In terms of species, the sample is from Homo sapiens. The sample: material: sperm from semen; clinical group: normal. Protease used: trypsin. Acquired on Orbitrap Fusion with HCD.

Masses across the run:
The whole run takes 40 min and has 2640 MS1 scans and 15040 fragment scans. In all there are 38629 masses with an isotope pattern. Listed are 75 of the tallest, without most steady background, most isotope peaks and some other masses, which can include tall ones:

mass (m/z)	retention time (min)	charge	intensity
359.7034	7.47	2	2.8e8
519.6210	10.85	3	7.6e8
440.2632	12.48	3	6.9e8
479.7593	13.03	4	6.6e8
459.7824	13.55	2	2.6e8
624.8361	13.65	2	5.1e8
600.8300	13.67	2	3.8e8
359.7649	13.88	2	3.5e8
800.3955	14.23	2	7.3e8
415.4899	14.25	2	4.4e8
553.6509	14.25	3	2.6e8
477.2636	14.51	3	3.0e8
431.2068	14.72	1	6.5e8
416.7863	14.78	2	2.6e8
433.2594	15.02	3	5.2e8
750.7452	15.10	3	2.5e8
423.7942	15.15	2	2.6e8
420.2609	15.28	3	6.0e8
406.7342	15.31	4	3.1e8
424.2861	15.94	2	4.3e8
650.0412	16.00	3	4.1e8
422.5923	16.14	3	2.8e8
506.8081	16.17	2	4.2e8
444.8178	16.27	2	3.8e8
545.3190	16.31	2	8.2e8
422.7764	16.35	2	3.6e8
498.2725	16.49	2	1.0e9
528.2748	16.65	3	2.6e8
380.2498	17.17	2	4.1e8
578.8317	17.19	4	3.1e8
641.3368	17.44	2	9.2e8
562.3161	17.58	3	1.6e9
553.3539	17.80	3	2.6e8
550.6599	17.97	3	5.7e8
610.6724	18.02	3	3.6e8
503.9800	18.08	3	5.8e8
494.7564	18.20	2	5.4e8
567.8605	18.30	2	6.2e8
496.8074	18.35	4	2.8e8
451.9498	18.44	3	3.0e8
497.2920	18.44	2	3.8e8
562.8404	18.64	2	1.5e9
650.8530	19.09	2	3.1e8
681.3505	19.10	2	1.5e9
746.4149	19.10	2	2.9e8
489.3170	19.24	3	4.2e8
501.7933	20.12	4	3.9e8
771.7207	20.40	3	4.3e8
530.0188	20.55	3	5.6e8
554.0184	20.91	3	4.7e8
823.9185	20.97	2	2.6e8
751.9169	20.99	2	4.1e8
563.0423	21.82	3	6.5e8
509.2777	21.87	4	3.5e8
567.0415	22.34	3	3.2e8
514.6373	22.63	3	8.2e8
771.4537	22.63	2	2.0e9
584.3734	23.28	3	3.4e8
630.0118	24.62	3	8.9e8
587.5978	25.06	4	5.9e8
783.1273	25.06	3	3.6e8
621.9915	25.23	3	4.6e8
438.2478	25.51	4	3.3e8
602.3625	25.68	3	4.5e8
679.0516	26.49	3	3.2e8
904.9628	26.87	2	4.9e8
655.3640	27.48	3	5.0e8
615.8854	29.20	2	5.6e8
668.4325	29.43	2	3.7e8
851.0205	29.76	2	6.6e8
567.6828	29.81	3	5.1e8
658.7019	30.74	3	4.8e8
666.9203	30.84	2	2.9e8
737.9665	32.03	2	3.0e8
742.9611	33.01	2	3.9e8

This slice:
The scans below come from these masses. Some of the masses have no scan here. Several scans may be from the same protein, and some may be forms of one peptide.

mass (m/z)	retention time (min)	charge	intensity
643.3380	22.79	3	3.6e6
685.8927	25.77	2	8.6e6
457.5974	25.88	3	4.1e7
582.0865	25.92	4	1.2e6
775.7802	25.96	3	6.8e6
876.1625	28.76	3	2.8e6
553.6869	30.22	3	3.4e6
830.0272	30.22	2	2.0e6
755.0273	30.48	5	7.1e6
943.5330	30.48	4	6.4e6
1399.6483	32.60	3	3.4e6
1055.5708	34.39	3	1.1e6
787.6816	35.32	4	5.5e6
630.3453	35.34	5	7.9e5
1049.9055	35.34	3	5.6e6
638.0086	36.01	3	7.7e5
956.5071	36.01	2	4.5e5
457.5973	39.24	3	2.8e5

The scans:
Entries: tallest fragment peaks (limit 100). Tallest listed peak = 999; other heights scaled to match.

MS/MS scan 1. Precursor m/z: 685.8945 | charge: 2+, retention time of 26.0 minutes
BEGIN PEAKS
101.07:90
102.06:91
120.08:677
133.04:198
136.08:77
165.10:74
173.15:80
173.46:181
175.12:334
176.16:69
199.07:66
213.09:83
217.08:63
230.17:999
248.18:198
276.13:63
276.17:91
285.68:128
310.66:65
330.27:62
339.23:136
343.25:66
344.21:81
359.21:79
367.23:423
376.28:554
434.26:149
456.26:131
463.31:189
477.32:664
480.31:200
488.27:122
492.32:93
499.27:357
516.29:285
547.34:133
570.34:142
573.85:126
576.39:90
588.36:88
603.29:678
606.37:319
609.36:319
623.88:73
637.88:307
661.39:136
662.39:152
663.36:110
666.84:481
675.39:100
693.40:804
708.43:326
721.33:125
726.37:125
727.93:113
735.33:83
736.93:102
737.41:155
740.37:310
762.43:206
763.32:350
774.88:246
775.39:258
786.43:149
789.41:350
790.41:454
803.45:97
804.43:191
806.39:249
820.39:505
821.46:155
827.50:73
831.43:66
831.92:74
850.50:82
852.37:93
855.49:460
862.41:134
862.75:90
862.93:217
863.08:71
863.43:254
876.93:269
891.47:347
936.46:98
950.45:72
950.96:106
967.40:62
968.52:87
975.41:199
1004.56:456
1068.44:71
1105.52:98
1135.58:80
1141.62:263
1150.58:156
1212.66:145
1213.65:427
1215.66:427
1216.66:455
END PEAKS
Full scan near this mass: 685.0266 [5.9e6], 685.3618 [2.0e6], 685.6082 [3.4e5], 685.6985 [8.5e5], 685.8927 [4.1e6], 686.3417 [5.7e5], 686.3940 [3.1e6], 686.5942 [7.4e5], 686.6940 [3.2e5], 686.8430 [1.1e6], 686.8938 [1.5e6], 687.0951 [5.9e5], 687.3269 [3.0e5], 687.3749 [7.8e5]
Assigned peaks:
- 230.17: tag ion
- 120.08: Imm-F
- 855.49: b5
- 1004.56: y8
- 367.23: b1
- 499.27: y4-NH3
- 891.47: y7
- 175.12: y1
- 708.43: b4
- 609.36: b3
- 516.29: y4
- 762.43: y6
- 480.31: b2
- 339.23: a1
- 663.36: y5
- 102.06: Imm-E
- 827.50: a5
ID: [+229.1629]-HIEVFPPFR (0.99)

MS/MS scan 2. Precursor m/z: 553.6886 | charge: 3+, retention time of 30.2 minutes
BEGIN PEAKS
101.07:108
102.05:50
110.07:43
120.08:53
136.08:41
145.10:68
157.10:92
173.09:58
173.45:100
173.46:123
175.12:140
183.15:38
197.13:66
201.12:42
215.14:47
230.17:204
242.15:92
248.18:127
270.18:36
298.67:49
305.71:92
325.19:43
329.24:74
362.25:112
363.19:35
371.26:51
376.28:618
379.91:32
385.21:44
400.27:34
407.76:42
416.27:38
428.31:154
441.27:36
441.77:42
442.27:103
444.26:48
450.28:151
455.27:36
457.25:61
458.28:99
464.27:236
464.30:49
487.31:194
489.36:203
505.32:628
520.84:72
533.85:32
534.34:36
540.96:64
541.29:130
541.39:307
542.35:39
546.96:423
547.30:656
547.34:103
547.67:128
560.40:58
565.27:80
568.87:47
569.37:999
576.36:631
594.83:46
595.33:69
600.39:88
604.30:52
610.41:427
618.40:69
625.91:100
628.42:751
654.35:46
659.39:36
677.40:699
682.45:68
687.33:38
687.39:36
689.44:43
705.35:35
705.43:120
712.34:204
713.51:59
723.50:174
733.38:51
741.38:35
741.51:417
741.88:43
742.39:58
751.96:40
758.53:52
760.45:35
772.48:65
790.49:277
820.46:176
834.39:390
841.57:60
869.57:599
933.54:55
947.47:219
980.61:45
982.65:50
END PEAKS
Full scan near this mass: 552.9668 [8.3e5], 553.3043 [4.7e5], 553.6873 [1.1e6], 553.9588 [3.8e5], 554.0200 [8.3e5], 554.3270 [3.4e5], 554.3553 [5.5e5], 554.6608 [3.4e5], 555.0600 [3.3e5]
Assigned peaks:
- 628.42: b4
- 677.40: y4
- 576.36: y3
- 505.32: y2
- 376.28: y1
- 869.57: b6
- 610.41: b4-H2O
- 741.51: b5
- 541.39: b3
- 790.49: y5
- 230.17: tag ion
- 487.31: y2-H2O
- 723.50: b5-H2O
- 428.31: b2
- 101.07: Imm-Q
- 242.15: internal LQ
- 329.24: b1
- 145.10: internal TA-CO
- 197.13: internal LT-H2O
- 772.48: y5-H2O
- 841.57: a6
- 713.51: a5
- 173.09: internal TA
- 102.05: Imm-E
- 982.65: b7
- 215.14: internal LT
- 201.12: internal IS
- 659.39: y4-H2O
ID: [+229.1629]-VVISLQLTAEK[+229.1629] (0.99)

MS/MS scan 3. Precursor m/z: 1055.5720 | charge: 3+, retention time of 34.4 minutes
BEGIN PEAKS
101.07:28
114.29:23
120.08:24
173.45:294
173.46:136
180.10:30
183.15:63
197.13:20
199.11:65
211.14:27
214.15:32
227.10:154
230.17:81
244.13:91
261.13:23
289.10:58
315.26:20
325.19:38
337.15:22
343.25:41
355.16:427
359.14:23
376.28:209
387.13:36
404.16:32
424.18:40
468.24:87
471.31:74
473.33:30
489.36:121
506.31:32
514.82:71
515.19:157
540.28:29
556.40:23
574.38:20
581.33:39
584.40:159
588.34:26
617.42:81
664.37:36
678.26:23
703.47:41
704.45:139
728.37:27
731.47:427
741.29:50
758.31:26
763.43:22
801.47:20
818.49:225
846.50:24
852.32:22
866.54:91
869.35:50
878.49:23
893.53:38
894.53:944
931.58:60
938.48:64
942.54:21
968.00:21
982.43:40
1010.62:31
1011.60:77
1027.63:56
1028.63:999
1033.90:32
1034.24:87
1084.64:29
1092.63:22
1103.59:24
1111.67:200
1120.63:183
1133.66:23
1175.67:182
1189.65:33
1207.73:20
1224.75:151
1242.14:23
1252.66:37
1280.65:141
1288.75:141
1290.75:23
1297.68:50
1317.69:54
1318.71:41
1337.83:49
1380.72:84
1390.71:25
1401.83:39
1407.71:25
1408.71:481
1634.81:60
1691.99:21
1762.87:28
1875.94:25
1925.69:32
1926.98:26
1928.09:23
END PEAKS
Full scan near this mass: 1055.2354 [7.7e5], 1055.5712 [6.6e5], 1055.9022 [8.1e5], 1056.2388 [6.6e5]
Assigned peaks:
- 1028.63: y7
- 894.53: b5
- 1408.71: b9
- 355.16: internal QPE
- 731.47: b4
- 818.49: y5
- 376.28: y1
- 1111.67: y8-CH4SO
- 1120.63: b7
- 1175.67: y8
- 584.40: b3
- 515.19: internal PEC[+57.0215]Q
- 227.10: internal PE
- 1224.75: y9-CH4SO
- 1280.65: b8
- 1288.75: y9
- 704.45: y4
- 489.36: y2
- 866.54: a5
- 468.24: internal PEQI
- 1034.24: parent-CH4SO³⁺+i
- 1380.72: a9
- 617.42: y3
- 230.17: tag ion
- 1011.60: y7-NH3
- 471.31: b2
- 514.82: y7²⁺
- 199.11: internal PE-CO
- 183.15: internal PI-CO
- 931.58: y6
- 1634.81: b11
- 289.10: internal C[+57.0215]Q
- 741.29: internal PEC[+57.0215]QPE
- 1337.83: y10-CH4SO
- 703.47: a4
- 343.25: b1
- 1401.83: y10
- 581.33: internal PEQIL
- 325.19: internal PIN
- 1252.66: a8
- 387.13: internal PEC[+57.0215]
- 1033.90: parent-CH4SO³⁺
- 506.31: y7-NH3²⁺
- 1010.62: y7-H2O
- 540.28: internal PINSQ
- 1762.87: b12
- 101.07: Imm-Q
- 728.37: internal PEQILM[+15.9949]
- 211.14: internal PI
- 588.34: y8²⁺
- 1875.94: b13
- 1390.71: b9-H2O
- 120.08: Imm-F
- 846.50: y13-CH4SO²⁺
- 1103.59: b7-NH3
- 878.49: y13²⁺
- 261.13: internal YP
- 556.40: a3
- 337.15: internal QPE-H2O
- 1092.63: a7
- 1691.99: y13-CH4SO
- 801.47: y5-NH3
- 315.26: a1
ID: [+229.1629]-LQLFYPEC[+57.0215]QPEQILM[+15.9949]PINSQLK[+229.1629] picked at isotope +1 (0.99)

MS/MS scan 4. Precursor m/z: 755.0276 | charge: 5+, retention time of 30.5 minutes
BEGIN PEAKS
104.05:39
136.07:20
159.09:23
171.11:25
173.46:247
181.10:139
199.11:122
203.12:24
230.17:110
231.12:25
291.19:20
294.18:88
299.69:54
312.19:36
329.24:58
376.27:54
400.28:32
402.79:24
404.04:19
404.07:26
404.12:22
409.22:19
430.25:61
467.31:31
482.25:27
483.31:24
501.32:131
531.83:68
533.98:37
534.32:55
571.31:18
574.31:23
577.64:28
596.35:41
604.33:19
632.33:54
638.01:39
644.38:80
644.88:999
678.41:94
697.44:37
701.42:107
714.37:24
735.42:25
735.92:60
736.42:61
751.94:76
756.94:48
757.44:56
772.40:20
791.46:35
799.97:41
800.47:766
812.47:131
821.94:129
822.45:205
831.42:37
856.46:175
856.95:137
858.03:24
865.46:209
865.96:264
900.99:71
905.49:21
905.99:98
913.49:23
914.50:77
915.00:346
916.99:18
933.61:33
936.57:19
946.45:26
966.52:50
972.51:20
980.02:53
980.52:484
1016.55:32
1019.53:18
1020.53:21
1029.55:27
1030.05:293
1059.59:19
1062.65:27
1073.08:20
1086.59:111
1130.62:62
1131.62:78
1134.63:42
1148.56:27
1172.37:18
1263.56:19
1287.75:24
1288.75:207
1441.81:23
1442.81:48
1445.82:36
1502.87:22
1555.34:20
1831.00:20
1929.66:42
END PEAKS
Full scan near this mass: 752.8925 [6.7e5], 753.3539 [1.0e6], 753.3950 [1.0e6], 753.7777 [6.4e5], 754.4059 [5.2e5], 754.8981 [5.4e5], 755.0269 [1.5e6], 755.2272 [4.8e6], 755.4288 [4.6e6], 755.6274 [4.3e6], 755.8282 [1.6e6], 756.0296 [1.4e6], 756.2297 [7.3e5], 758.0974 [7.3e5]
Assigned peaks:
- 644.88: y7²⁺
- 800.47: y10²⁺
- 980.52: b14²⁺
- 915.00: b13²⁺
- 1030.05: b15²⁺
- 865.96: b12²⁺+i
- 865.46: b12²⁺
- 1288.75: y7
- 822.45: b11²⁺+i
- 856.46: b12-H2O²⁺
- 181.10: internal TP-H2O
- 856.95: b12-NH3²⁺
- 501.32: b3
- 812.47: b6
- 821.94: b11²⁺
- 199.11: internal TP
- 1086.59: b16²⁺
- 230.17: tag ion
- 701.42: y8²⁺
- 905.99: b13-H2O²⁺
- 678.41: b8²⁺
- 294.18: internal LPT-H2O
- 751.94: y9²⁺
- 531.83: y5²⁺
- 736.42: b9²⁺+i
- 430.25: y7³⁺
- 735.92: b9²⁺
- 329.24: b1
- 534.32: y10³⁺+i
- 376.27: y1
- 596.35: y6²⁺
- 104.05: Imm-M
- 533.98: y10³⁺
- 697.44: b5
- 312.19: internal LPT
- 791.46: y10-H2O²⁺
- 933.61: y4
- 400.28: b2
- 467.31: y4²⁺
- 1062.65: y5
- 231.12: internal VM
- 171.11: internal TP-CO
- 483.31: b3-H2O
- 402.79: y3²⁺
- 203.12: internal VM-CO
- 159.09: Imm-W
ID: [+229.1629]-VATPVDWK[+229.1629]DGDSVMVLPTIPEEEAK[+229.1629]K[+229.1629] (0.99)

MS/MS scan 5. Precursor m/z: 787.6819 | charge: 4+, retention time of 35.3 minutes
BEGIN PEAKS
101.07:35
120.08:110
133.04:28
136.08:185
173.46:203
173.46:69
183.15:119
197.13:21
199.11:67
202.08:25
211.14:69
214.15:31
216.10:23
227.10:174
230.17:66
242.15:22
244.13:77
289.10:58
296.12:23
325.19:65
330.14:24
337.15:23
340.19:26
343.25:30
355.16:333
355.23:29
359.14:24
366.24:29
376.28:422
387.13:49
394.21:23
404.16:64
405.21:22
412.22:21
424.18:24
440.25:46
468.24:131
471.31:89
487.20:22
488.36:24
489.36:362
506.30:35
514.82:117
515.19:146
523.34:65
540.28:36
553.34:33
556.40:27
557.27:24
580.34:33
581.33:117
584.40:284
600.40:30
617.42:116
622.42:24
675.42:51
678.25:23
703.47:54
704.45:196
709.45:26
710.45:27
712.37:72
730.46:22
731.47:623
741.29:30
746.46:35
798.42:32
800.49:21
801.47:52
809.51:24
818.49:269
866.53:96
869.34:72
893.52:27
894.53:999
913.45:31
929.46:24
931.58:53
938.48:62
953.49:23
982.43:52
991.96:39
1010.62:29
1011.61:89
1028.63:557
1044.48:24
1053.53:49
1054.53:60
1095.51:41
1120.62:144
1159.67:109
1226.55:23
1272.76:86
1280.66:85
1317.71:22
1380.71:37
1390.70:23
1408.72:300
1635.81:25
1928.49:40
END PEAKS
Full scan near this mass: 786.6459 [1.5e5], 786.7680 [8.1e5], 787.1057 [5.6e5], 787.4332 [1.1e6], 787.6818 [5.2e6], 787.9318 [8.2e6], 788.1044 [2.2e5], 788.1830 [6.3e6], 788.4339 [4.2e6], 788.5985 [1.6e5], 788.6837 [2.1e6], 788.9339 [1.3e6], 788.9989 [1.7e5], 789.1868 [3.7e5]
Assigned peaks:
- 894.53: b5
- 731.47: b4
- 1028.63: y7
- 376.28: y1
- 489.36: y2
- 355.16: internal QPE
- 1408.72: b9
- 584.40: b3
- 818.49: y5
- 704.45: y4
- 136.08: Imm-Y
- 227.10: internal PE
- 515.19: internal PEC[+57.0215]Q
- 1120.62: b7
- 468.24: internal PEQI
- 183.15: internal PI-CO
- 514.82: y7²⁺
- 581.33: internal PEQIL
- 617.42: y3
- 120.08: Imm-F
- 1159.67: y8
- 866.53: a5
- 471.31: b2
- 1011.61: y7-NH3
- 1272.76: y9
- 1280.66: b8
- 712.37: internal PEQILM
- 211.14: internal PI
- 199.11: internal PE-CO
- 230.17: tag ion
- 325.19: internal PIN
- 289.10: internal C[+57.0215]Q
- 703.47: a4
- 931.58: y6
- 801.47: y5-NH3
- 387.13: internal PEC[+57.0215]
- 540.28: internal PINSQ
- 506.30: y7-NH3²⁺
- 101.07: Imm-Q
- 580.34: y8²⁺
- 214.15: internal QL-CO
- 600.40: y3-NH3
- 343.25: b1
- 741.29: internal PEC[+57.0215]QPE
- 355.23: internal QIL
- 1010.62: y7-H2O
- 133.04: Imm-C(cam)
- 556.40: a3
- 202.08: internal NS
- 330.14: internal NSQ
- 1390.70: b9-H2O
- 216.10: internal SQ
- 337.15: internal QPE-H2O
- 242.15: internal QL
- 412.22: internal PINS
- 800.49: y5-H2O
ID: [+229.1629]-LQLFYPEC[+57.0215]QPEQILMPINSQLK[+229.1629] (0.99)

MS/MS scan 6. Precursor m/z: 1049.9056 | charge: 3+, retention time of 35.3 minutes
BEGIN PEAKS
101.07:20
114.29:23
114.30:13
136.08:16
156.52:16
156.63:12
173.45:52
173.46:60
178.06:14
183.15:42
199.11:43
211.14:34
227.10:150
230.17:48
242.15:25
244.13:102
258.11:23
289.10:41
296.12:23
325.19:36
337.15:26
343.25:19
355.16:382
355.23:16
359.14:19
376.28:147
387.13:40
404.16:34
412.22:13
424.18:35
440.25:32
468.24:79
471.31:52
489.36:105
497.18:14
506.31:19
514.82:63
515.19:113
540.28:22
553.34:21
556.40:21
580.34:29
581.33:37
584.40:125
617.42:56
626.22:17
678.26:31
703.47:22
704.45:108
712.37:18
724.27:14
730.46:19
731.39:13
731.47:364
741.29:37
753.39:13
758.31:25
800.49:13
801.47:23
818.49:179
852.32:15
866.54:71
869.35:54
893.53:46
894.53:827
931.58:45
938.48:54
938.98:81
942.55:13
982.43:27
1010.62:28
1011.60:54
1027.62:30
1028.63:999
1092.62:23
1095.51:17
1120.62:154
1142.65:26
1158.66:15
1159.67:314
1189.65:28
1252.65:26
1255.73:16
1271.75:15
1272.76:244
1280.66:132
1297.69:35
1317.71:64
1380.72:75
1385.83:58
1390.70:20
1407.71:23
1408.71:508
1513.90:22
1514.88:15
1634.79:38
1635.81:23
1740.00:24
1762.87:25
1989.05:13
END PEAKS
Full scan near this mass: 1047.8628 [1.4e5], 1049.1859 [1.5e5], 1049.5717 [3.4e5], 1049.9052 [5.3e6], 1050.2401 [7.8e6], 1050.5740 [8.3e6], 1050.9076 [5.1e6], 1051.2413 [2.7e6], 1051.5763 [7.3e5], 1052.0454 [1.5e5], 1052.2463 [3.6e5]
The same neutral mass as scan 5, in a different charge state and at about the same time. Shared peaks include that scan's y4, y5, y6, y7, y7²⁺, y8, y8²⁺ and y9.
Assigned peaks:
- 1028.63: y7
- 894.53: b5
- 1408.71: b9
- 355.16: internal QPE
- 731.47: b4
- 1159.67: y8
- 1272.76: y9
- 818.49: y5
- 1120.62: b7
- 227.10: internal PE
- 376.28: y1
- 1280.66: b8
- 584.40: b3
- 515.19: internal PEC[+57.0215]Q
- 704.45: y4
- 489.36: y2
- 468.24: internal PEQI
- 1380.72: a9
- 866.54: a5
- 514.82: y7²⁺
- 1385.83: y10
- 617.42: y3
- 1011.60: y7-NH3
- 471.31: b2
- 230.17: tag ion
- 931.58: y6
- 199.11: internal PE-CO
- 183.15: internal PI-CO
- 289.10: internal C[+57.0215]Q
- 387.13: internal PEC[+57.0215]
- 581.33: internal PEQIL
- 741.29: internal PEC[+57.0215]QPE
- 325.19: internal PIN
- 211.14: internal PI
- 580.34: y8²⁺
- 1010.62: y7-H2O
- 1142.65: y8-NH3
- 1252.65: a8
- 337.15: internal QPE-H2O
- 242.15: internal QL
- 1762.87: b12
- 1740.00: y13
- 801.47: y5-NH3
- 258.11: internal EQ
- 1092.62: a7
- 540.28: internal PINSQ
- 703.47: a4
- 1513.90: y11
- 556.40: a3
- 1390.70: b9-H2O
- 101.07: Imm-Q
- 343.25: b1
- 506.31: y7-NH3²⁺
- 712.37: internal PEQILM
- 355.23: internal QIL
- 136.08: Imm-Y
- 1255.73: y9-NH3
- 800.49: y5-H2O
- 1989.05: b14
- 412.22: internal PINS
ID: [+229.1629]-LQLFYPEC[+57.0215]QPEQILMPINSQLK[+229.1629] (0.99)

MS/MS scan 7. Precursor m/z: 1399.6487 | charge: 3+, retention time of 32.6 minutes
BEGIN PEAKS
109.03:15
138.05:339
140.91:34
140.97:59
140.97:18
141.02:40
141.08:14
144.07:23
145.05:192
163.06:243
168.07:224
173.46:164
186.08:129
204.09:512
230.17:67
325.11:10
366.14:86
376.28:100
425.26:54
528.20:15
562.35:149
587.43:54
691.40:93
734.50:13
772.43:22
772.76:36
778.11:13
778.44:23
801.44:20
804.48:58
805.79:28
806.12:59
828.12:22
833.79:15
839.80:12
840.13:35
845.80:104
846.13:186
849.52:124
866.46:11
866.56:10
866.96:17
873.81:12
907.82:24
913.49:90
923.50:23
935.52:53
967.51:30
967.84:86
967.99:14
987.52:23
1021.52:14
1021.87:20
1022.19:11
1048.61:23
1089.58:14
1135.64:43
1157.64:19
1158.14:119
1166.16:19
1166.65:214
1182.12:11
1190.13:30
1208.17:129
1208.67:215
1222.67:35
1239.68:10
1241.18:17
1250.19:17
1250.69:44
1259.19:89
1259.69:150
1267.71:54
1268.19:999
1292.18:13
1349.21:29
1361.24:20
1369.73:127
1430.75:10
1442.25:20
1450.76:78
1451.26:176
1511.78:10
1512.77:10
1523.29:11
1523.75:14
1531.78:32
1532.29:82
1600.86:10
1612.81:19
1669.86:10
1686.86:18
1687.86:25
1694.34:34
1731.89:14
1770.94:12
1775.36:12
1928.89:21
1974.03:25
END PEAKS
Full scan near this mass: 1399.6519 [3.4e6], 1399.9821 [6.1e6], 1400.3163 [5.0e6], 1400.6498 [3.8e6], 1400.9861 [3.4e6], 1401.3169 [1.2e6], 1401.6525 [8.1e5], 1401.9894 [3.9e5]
Assigned peaks:
- 1268.19: Y1²⁺
- 204.09: HexNAc oxonium
- 138.05: HexNAc fragment oxonium
- 168.07: HexNAc-2H2O oxonium
- 1166.65: Y0²⁺
- 846.13: Y1³⁺+i
- 1451.26: Y3²⁺+i
- 562.35: y2
- 186.08: HexNAc-H2O oxonium
- 1369.73: y9
- 849.52: b3
- 845.80: Y1³⁺
- 376.28: y1
- 691.40: y3
- 913.49: Y2³⁺
- 967.84: Y3³⁺+i
- 366.14: HexHexNAc oxonium
- 1532.29: Y4²⁺+i
- 1450.76: Y3²⁺
- 230.17: tag ion
- 804.48: y4
- 587.43: b1
- 425.26: b3²⁺
- 935.52: y5
- 1135.64: y7
- 1222.67: y8
- 1531.78: Y4²⁺
- 967.51: Y3³⁺
- 144.07: HexNAc fragment oxonium
- 778.44: Y0³⁺+i
- 1048.61: y6
- 1612.81: Y5²⁺
- 528.20: Hex2HexNAc oxonium
- 1021.52: Y4³⁺
- 734.50: b2
- 778.11: Y0³⁺
- 1770.94: b11
- 1511.78: b9-NH3
ID: [+229.1629]-K[+229.1629]FDN[+1864.6342]FSSLMLEWK[+229.1629] (0.90)

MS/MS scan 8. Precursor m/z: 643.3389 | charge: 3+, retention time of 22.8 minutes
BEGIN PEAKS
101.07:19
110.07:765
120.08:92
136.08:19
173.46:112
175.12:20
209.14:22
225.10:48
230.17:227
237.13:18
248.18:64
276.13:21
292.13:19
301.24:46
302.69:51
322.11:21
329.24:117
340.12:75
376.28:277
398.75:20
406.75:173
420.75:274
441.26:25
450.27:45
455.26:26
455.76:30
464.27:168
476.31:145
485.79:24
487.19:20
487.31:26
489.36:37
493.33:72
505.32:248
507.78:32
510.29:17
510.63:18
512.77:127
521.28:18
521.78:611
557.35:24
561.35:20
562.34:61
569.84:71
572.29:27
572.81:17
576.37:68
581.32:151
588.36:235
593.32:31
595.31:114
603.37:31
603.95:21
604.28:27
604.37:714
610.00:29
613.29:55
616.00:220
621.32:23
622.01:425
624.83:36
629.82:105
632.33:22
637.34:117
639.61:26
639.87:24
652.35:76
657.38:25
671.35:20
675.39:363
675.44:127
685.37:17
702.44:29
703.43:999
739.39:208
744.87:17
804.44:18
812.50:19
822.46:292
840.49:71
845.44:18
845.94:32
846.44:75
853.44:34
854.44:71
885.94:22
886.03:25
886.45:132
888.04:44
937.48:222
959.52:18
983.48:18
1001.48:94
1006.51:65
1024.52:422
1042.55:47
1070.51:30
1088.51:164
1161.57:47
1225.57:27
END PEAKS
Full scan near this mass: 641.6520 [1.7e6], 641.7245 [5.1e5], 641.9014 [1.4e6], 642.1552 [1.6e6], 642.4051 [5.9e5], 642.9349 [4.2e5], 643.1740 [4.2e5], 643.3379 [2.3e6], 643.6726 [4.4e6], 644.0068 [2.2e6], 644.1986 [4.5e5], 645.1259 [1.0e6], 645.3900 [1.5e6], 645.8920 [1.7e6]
Assigned peaks:
- 703.43: b4
- 110.07: Imm-H
- 604.37: b3
- 521.78: b7²⁺
- 622.01: parent-CH4SO³⁺
- 1024.52: y7-CH4SO
- 675.39: y4-CH4SO
- 822.46: y5-CH4SO
- 376.28: y1
- 420.75: b5²⁺
- 505.32: y2
- 588.36: y3-CH4SO
- 230.17: tag ion
- 937.48: y6-CH4SO
- 739.39: y4
- 464.27: b6²⁺
- 1088.51: y7
- 476.31: b2
- 886.45: y5
- 675.44: a4
- 512.77: b7-H2O²⁺
- 329.24: b1
- 637.34: parent-H2O³⁺
- 595.31: b8²⁺
- 629.82: b9-H2O²⁺
- 1001.48: y6
- 120.08: Imm-F
- 652.35: y3
- 340.12: internal HSD
- 840.49: b5
- 576.37: a3
- 613.29: y8²⁺
- 225.10: internal HS
- 1042.55: b7
- 1161.57: y8-CH4SO
- 301.24: a1
- 455.76: b6-H2O²⁺+i
- 1070.51: y7-H2O
- 1225.57: y8
- 604.28: y8-H2O²⁺
- 455.26: b6-H2O²⁺
- 487.31: y2-H2O
- 209.14: internal VH-CO
- 276.13: internal FQ
- 322.11: internal HSD-H2O
- 487.19: internal HSDF
- 812.50: a5
- 101.07: Imm-Q
- 237.13: internal VH
- 983.48: y6-H2O
ID: [+229.1629]-VFQVHSDFSM[+15.9949]EK[+229.1629] (0.99)

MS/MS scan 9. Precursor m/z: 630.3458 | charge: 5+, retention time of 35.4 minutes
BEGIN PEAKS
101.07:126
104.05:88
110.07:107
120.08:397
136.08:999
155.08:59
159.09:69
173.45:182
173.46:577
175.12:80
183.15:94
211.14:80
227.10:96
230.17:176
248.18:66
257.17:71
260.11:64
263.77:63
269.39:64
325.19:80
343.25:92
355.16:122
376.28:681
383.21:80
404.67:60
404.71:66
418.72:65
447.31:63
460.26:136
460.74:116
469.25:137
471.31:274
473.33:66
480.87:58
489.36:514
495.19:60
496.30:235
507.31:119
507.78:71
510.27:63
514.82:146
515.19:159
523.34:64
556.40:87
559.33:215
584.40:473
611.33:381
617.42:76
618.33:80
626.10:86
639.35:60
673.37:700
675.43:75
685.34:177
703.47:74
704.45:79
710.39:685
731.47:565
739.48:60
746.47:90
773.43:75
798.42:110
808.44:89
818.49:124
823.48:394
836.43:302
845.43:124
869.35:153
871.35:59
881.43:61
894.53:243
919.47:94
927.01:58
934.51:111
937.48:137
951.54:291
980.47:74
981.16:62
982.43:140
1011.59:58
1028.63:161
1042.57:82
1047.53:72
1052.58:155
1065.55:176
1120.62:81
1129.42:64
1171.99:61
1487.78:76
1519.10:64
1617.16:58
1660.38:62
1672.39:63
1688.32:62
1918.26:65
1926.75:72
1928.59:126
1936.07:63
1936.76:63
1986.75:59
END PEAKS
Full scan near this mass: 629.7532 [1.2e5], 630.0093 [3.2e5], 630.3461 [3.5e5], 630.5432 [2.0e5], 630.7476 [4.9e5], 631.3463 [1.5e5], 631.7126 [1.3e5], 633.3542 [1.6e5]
Same neutral mass as scan 6, in a different charge state and at about the same time. Shared peaks include that scan's b7, y1, y2, y3, y4, y5, y7 and y7²⁺.
Assigned peaks:
- 136.08: Imm-Y
- 376.28: y1
- 731.47: b4
- 489.36: y2
- 584.40: b3
- 120.08: Imm-F
- 471.31: b2
- 894.53: b5
- 230.17: tag ion
- 1028.63: y7
- 515.19: internal PEC[+57.0215]Q
- 514.82: y7²⁺
- 101.07: Imm-Q
- 818.49: y5
- 355.16: internal QPE
- 343.25: b1
- 104.05: Imm-M
- 556.40: a3
- 1120.62: b7
- 325.19: internal PIN
- 704.45: y4
- 617.42: y3
- 703.47: a4
ID: [+229.1629]-LQLFYPEC[+57.0215]QPEQILMPINSQLK[+229.1629] (0.99)
Apparently also in the isolation window: [+229.1629]-TEVNYTQLVDLHAR [z=3] - y1 175.12, y3 383.21, b2 460.26, y4 496.30, b3 559.33, y5 611.33, b4 673.37, y6 710.39, y7 823.48, b5 836.43, b6 937.48, y8 951.54, y9 1052.58

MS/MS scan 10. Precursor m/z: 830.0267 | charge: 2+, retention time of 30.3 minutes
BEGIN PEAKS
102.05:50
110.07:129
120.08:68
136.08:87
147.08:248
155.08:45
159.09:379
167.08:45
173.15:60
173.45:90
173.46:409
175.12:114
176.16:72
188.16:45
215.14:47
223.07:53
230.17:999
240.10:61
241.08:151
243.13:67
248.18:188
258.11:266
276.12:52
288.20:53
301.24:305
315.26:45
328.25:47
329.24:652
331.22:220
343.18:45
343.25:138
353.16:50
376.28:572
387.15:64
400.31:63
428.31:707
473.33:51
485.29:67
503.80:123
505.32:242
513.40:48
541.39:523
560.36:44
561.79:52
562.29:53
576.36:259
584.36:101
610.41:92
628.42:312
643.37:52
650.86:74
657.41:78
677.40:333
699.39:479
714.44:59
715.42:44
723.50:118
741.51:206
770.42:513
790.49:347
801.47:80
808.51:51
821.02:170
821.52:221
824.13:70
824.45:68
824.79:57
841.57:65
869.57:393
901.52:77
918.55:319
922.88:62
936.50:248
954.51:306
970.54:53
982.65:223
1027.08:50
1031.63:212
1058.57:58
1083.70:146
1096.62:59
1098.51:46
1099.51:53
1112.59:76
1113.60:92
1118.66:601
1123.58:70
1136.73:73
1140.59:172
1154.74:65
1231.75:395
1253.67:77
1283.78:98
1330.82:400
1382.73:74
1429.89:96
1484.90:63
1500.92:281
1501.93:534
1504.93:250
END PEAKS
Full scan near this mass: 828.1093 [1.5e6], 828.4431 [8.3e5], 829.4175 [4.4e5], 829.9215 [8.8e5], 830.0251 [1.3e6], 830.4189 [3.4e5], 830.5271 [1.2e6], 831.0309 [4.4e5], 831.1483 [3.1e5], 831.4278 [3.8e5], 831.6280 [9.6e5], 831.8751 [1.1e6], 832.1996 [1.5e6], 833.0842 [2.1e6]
The same neutral mass as scan 2, in a different charge state and at about the same time. Recurring here: that scan's b5, b6, b7, y1, y2, y3, y4 and y5.
Assigned peaks:
- 230.17: tag ion
- 428.31: b2
- 329.24: b1
- 1118.66: y8
- 376.28: y1
- 541.39: b3
- 1330.82: y10
- 1231.75: y9
- 869.57: b6
- 790.49: y5
- 677.40: y4
- 918.55: y6
- 628.42: b4
- 301.24: a1
- 576.36: y3
- 505.32: y2
- 982.65: b7
- 821.52: parent-NH3²⁺
- 1031.63: y7
- 741.51: b5
- 821.02: parent-H2O²⁺
- 1083.70: b8
- 723.50: b5-H2O
- 1283.78: b10
- 610.41: b4-H2O
- 901.52: y6-NH3
- 1136.73: b9-H2O
- 841.57: a6
- 1154.74: b9
- 400.31: a2
- 102.05: Imm-E
- 513.40: a3
- 215.14: internal LT
ID: [+229.1629]-VVISLQLTAEK[+229.1629] (0.99)
Apparently also in the isolation window: [+229.1629]-TPGVDAPSWLEEQ [z=2] - y1 147.08, y2 276.12, b3 485.29, b4 584.36, b5 699.39, b6 770.42, b8 954.51, b9 1140.59, b10 1253.67

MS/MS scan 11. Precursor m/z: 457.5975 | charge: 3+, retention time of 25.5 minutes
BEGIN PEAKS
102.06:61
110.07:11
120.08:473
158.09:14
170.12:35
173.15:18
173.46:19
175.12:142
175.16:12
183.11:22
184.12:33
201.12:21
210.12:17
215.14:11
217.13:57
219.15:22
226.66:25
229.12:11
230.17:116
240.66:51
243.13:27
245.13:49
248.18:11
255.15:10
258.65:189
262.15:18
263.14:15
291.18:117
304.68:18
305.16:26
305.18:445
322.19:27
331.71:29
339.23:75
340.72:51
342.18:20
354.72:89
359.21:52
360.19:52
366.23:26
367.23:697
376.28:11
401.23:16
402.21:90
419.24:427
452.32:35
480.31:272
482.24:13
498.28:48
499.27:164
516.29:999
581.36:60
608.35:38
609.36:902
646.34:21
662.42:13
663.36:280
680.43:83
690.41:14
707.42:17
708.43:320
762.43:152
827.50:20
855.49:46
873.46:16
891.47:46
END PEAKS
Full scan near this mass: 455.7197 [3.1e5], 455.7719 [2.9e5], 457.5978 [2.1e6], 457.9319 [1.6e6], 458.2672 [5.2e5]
The same neutral mass as scan 1, in a different charge state and at about the same time. Recurring here: scan 1's b3, b4, b5, y1, y4, y5, y6 and y7.
Assigned peaks:
- 516.29: y4
- 609.36: b3
- 367.23: b1
- 120.08: Imm-F
- 305.18: b3²⁺
- 419.24: y3
- 708.43: b4
- 663.36: y5
- 480.31: b2
- 258.65: y4²⁺
- 499.27: y4-NH3
- 762.43: y6
- 175.12: y1
- 230.17: tag ion
- 402.21: y3-NH3
- 354.72: b4²⁺
- 680.43: a4
- 339.23: a1
- 102.06: Imm-E
- 581.36: a3
- 217.13: internal FP-CO
- 240.66: b2²⁺
- 245.13: internal FP
- 498.28: y4-H2O
- 891.47: y7
- 855.49: b5
- 452.32: a2
- 184.12: b1²⁺
- 322.19: y2
- 243.13: internal IE
- 305.16: y2-NH3
- 646.34: y5-NH3
- 201.12: internal EV-CO
- 342.18: internal FPP
- 827.50: a5
- 210.12: y3²⁺
- 873.46: y7-H2O
- 401.23: y3-H2O
- 158.09: y1-NH3
- 690.41: b4-H2O
- 215.14: internal IE-CO
- 110.07: Imm-H
- 229.12: internal EV
ID: [+229.1629]-HIEVFPPFR (0.99)

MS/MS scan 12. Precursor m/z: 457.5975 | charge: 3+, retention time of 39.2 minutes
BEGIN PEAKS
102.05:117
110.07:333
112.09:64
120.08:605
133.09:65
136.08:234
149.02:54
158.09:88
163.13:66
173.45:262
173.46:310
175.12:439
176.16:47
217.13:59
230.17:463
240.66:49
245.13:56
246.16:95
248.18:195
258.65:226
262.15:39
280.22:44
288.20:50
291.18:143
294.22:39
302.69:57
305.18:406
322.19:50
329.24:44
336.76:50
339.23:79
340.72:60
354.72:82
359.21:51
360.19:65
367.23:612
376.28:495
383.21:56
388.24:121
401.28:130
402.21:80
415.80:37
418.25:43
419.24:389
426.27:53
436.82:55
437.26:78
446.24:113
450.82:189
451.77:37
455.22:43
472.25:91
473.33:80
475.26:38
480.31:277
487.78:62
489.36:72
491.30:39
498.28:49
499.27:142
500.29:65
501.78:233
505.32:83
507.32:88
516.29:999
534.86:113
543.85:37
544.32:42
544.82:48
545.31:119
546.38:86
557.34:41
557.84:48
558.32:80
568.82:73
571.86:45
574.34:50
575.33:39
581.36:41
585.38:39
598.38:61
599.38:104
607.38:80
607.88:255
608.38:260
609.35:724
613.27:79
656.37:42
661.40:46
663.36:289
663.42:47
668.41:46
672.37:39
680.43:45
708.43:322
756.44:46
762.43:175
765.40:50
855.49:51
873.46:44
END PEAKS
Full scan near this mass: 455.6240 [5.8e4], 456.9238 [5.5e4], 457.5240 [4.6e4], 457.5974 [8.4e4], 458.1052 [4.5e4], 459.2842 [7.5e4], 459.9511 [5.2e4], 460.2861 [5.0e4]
The same precursor as scan 11, but 14 min later. The peaks in common include that scan's b5, y1, y2, y3, y4, y4²⁺, y5 and y6.
Assigned peaks:
- 516.29: y4
- 609.35: b3
- 367.23: b1
- 120.08: Imm-F
- 230.17: tag ion
- 175.12: y1
- 305.18: b3²⁺
- 419.24: y3
- 110.07: Imm-H
- 708.43: b4
- 663.36: y5
- 480.31: b2
- 258.65: y4²⁺
- 762.43: y6
- 499.27: y4-NH3
- 102.05: Imm-E
- 446.24: y7²⁺
- 158.09: y1-NH3
- 354.72: b4²⁺
- 402.21: y3-NH3
- 339.23: a1
- 112.09: Imm-R-NH3
- 217.13: internal FP-CO
- 245.13: internal FP
- 855.49: b5
- 322.19: y2
- 240.66: b2²⁺
- 498.28: y4-H2O
- 680.43: a4
- 873.46: y7-H2O
- 581.36: a3
ID: [+229.1629]-HIEVFPPFR (0.99)

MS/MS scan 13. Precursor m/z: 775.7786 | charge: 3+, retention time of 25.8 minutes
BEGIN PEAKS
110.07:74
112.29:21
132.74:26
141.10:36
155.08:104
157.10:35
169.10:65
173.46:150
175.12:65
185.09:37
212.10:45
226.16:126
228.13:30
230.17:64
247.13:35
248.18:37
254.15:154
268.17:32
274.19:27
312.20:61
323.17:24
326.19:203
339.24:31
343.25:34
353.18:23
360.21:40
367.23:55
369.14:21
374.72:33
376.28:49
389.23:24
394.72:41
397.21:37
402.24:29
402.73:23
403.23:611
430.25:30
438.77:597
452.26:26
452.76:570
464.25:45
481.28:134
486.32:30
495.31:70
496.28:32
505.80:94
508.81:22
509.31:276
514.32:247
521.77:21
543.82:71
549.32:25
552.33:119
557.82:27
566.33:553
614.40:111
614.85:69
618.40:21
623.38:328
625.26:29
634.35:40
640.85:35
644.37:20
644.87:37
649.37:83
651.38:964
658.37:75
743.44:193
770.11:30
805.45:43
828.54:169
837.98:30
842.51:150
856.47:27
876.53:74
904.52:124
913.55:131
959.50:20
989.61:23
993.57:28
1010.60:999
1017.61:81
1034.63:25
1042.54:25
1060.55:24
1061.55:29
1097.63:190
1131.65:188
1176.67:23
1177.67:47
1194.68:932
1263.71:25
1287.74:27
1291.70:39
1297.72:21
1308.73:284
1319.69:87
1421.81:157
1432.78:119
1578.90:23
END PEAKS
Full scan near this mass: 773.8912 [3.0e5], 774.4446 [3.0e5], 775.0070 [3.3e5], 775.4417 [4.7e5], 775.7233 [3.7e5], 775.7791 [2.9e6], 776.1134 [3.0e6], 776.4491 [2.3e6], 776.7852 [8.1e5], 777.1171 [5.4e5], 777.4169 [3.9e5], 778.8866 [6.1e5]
Assigned peaks:
- 1010.60: y9
- 651.38: b4
- 1194.68: y11
- 403.23: b6²⁺
- 452.76: b7²⁺
- 566.33: b9²⁺
- 623.38: a4
- 1308.73: y12
- 509.31: b8²⁺
- 514.32: b3
- 326.19: b4²⁺
- 743.44: y6
- 1097.63: y10
- 1131.65: b9
- 1421.81: y13
- 254.15: internal PGV
- 842.51: y7
- 481.28: internal PGVLN
- 913.55: y8
- 904.52: b7
- 614.40: y5
- 155.08: internal PG
- 505.80: y9²⁺
- 649.37: b11-H2O²⁺
- 1017.61: b8
- 658.37: b11²⁺
- 110.07: Imm-H
- 876.53: a7
- 614.85: b10²⁺
- 169.10: internal PA
- 175.12: y1
- 230.17: tag ion
- 367.23: internal PGVL
- 1177.67: y11-NH3
- 212.10: internal NP
- 805.45: b6
- 394.72: b6-NH3²⁺
- 634.35: b4-NH3
- 1291.70: y12-NH3
- 185.09: internal PS
- 397.21: internal PAVE
- 141.10: internal PA-CO
- 157.10: internal GV
- 343.25: b1
- 374.72: b5²⁺
- 496.28: internal PAVEV
- 268.17: internal PAV
- 837.98: y16²⁺
- 486.32: a3
- 770.11: parent-NH3³⁺
- 228.13: internal LN
- 402.24: y3
- 993.57: y9-NH3
- 557.82: b9-NH3²⁺
- 274.19: y2
- 856.47: b15²⁺
- 549.32: y10²⁺
- 1176.67: y11-H2O
- 989.61: a8
- 353.18: internal PSPA
- 1297.72: b11-H2O
ID: [+229.1629]-IGNHPGVLNPSPAVEVLQVR (0.99)

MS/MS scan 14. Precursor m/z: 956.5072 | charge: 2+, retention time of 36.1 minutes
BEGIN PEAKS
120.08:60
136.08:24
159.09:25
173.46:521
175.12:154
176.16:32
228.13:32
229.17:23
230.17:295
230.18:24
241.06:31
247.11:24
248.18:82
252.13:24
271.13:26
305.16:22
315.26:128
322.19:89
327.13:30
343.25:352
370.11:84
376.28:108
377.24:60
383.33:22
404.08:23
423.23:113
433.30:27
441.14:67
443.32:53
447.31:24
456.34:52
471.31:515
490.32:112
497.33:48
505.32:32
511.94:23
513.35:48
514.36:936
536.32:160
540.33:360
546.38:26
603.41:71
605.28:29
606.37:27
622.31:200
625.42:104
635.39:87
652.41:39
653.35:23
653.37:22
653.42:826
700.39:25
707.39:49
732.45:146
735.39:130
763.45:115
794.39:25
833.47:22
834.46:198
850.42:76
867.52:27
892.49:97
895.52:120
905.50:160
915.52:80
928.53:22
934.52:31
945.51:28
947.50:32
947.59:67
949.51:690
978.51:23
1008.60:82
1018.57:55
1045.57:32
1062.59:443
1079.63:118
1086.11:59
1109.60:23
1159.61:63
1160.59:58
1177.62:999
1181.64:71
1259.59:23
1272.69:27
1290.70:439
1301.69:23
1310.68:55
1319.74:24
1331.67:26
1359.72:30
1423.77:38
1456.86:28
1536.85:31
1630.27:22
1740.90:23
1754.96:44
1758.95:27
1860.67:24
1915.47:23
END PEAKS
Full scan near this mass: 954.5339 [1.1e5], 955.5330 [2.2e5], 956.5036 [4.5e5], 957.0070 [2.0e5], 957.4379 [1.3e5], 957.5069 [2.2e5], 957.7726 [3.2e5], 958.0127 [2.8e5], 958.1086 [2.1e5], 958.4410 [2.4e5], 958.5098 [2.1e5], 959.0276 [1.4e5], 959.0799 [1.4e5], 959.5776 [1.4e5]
Assigned peaks:
- 1177.62: y10
- 949.51: y8
- 471.31: b2
- 1062.59: y9
- 1290.70: y11
- 343.25: b1
- 230.17: tag ion
- 622.31: b3
- 536.32: y4
- 175.12: y1
- 735.39: b4
- 315.26: a1
- 763.45: y6
- 423.23: y3
- 892.49: y7
- 322.19: y2
- 635.39: y5
- 850.42: b5
- 1159.61: y10-H2O
- 120.08: Imm-F
- 1160.59: y10-NH3
- 443.32: a2
- 707.39: a4
- 1045.57: y9-NH3
- 947.50: parent-H2O²⁺
- 228.13: internal QV
- 605.28: b3-NH3
- 1272.69: y11-H2O
- 305.16: y2-NH3
ID: [+229.1629]-IQC[+47.9847]LDLGEQVLTFR (0.90)

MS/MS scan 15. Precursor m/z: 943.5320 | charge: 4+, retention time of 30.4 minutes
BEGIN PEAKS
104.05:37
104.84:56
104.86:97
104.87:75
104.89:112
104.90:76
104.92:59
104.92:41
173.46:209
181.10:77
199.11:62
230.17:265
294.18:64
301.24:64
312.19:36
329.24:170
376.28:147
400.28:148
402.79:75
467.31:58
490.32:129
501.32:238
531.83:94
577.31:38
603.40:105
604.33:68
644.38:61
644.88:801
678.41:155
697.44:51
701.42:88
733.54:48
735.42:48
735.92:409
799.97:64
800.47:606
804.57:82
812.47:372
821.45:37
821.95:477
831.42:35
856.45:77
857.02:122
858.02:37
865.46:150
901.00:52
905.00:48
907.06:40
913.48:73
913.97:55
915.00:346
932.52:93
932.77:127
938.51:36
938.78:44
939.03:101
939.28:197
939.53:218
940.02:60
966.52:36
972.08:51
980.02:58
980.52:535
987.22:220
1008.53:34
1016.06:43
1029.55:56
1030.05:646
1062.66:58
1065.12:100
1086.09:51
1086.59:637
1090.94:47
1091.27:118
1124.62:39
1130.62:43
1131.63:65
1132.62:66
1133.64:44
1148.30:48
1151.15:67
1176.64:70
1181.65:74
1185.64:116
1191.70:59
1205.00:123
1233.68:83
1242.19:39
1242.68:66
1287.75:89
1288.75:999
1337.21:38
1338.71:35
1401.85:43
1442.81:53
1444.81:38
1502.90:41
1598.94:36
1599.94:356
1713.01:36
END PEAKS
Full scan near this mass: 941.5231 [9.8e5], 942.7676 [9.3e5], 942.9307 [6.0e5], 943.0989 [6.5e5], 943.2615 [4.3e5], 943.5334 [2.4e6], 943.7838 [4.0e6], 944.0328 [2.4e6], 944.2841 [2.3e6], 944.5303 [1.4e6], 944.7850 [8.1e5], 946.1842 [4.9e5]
Same neutral mass as scan 4, at another charge and at about the same time. Recurring here: scan 4's y3²⁺, y4²⁺, y5, y5²⁺, y7, y7²⁺, y8²⁺ and y10²⁺.
Assigned peaks:
- 1288.75: y7
- 644.88: y7²⁺
- 1030.05: b15²⁺
- 1086.59: b16²⁺
- 800.47: y10²⁺
- 980.52: b14²⁺
- 821.95: b11²⁺
- 735.92: b9²⁺
- 812.47: b6
- 1599.94: y10
- 915.00: b13²⁺
- 230.17: tag ion
- 501.32: b3
- 987.22: y20³⁺
- 939.53: parent-NH3⁴⁺+i
- 939.28: parent-NH3⁴⁺
- 329.24: b1
- 678.41: b8²⁺
- 865.46: b12²⁺
- 400.28: b2
- 376.28: y1
- 1091.27: y23³⁺+i
- 1185.64: b18²⁺
- 939.03: parent-H2O⁴⁺
- 1065.12: y15²⁺
- 531.83: y5²⁺
- 701.42: y8²⁺
- 1233.68: b19-NH3²⁺
- 804.57: y3
- 856.45: b12-H2O²⁺
- 181.10: internal TP-H2O
- 402.79: y3²⁺
- 913.48: internal PEEEAK[+229.1629]
- 1176.64: b18-H2O²⁺
- 1151.15: y17²⁺
- 1132.62: b25³⁺
- 301.24: a1
- 294.18: internal LPT-H2O
- 199.11: internal TP
- 1191.70: y6
- 467.31: y4²⁺
- 1062.66: y5
- 697.44: b5
- 733.54: y2
- 1148.30: y25³⁺
- 1090.94: y23³⁺
- 1401.85: y8
- 1242.19: b19²⁺
- 1124.62: y24³⁺
- 104.05: Imm-M
- 312.19: internal LPT
- 1713.01: y11
ID: [+229.1629]-VATPVDWK[+229.1629]DGDSVMVLPTIPEEEAK[+229.1629]K[+229.1629] (0.99)

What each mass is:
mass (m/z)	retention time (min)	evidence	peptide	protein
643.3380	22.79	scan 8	[+229.1629]-VFQVHSDFSM[+15.9949]EK[+229.1629]	NUP210L
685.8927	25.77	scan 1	[+229.1629]-HIEVFPPFR	NUP210L
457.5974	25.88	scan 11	[+229.1629]-HIEVFPPFR	NUP210L
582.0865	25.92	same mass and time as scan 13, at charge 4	[+229.1629]-IGNHPGVLNPSPAVEVLQVR	NUP210L
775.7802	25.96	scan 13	[+229.1629]-IGNHPGVLNPSPAVEVLQVR	NUP210L
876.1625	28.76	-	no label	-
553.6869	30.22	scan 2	[+229.1629]-VVISLQLTAEK[+229.1629]	PRDX6
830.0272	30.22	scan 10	[+229.1629]-VVISLQLTAEK[+229.1629]	PRDX6
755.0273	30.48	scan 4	[+229.1629]-VATPVDWK[+229.1629]DGDSVMVLPTIPEEEAK[+229.1629]K[+229.1629]	PRDX6
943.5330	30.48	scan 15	[+229.1629]-VATPVDWK[+229.1629]DGDSVMVLPTIPEEEAK[+229.1629]K[+229.1629]	PRDX6
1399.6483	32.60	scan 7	[+229.1629]-K[+229.1629]FDN[+1864.6342]FSSLMLEWK[+229.1629]	NUP210L
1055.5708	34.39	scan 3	[+229.1629]-LQLFYPEC[+57.0215]QPEQILM[+15.9949]PINSQLK[+229.1629] picked at isotope +1	NUP210L
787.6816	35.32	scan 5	[+229.1629]-LQLFYPEC[+57.0215]QPEQILMPINSQLK[+229.1629]	NUP210L
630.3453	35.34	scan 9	[+229.1629]-LQLFYPEC[+57.0215]QPEQILMPINSQLK[+229.1629]	NUP210L
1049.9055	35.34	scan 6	[+229.1629]-LQLFYPEC[+57.0215]QPEQILMPINSQLK[+229.1629]	NUP210L
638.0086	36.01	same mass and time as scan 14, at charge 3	[+229.1629]-IQC[+47.9847]LDLGEQVLTFR	NUP210L
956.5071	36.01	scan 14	[+229.1629]-IQC[+47.9847]LDLGEQVLTFR	NUP210L
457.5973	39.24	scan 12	[+229.1629]-HIEVFPPFR	NUP210L

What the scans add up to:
- Scans 1, 3, 5, 6, 7, 8, 9, 11, 12, 13 and 14: 6 peptides of Nuclear pore membrane glycoprotein 210-like (NUP210L, Q5VU65). These scans cover residues 721-754, 809-821, 1078-1086, 1290-1311 and 1632-1643 of its 1888 residues.
- Scans 2, 4, 10 and 15: 2 peptides of Peroxiredoxin-6 (PRDX6, P30041). These scans cover residues 163-173 and 175-200 of its 224 residues.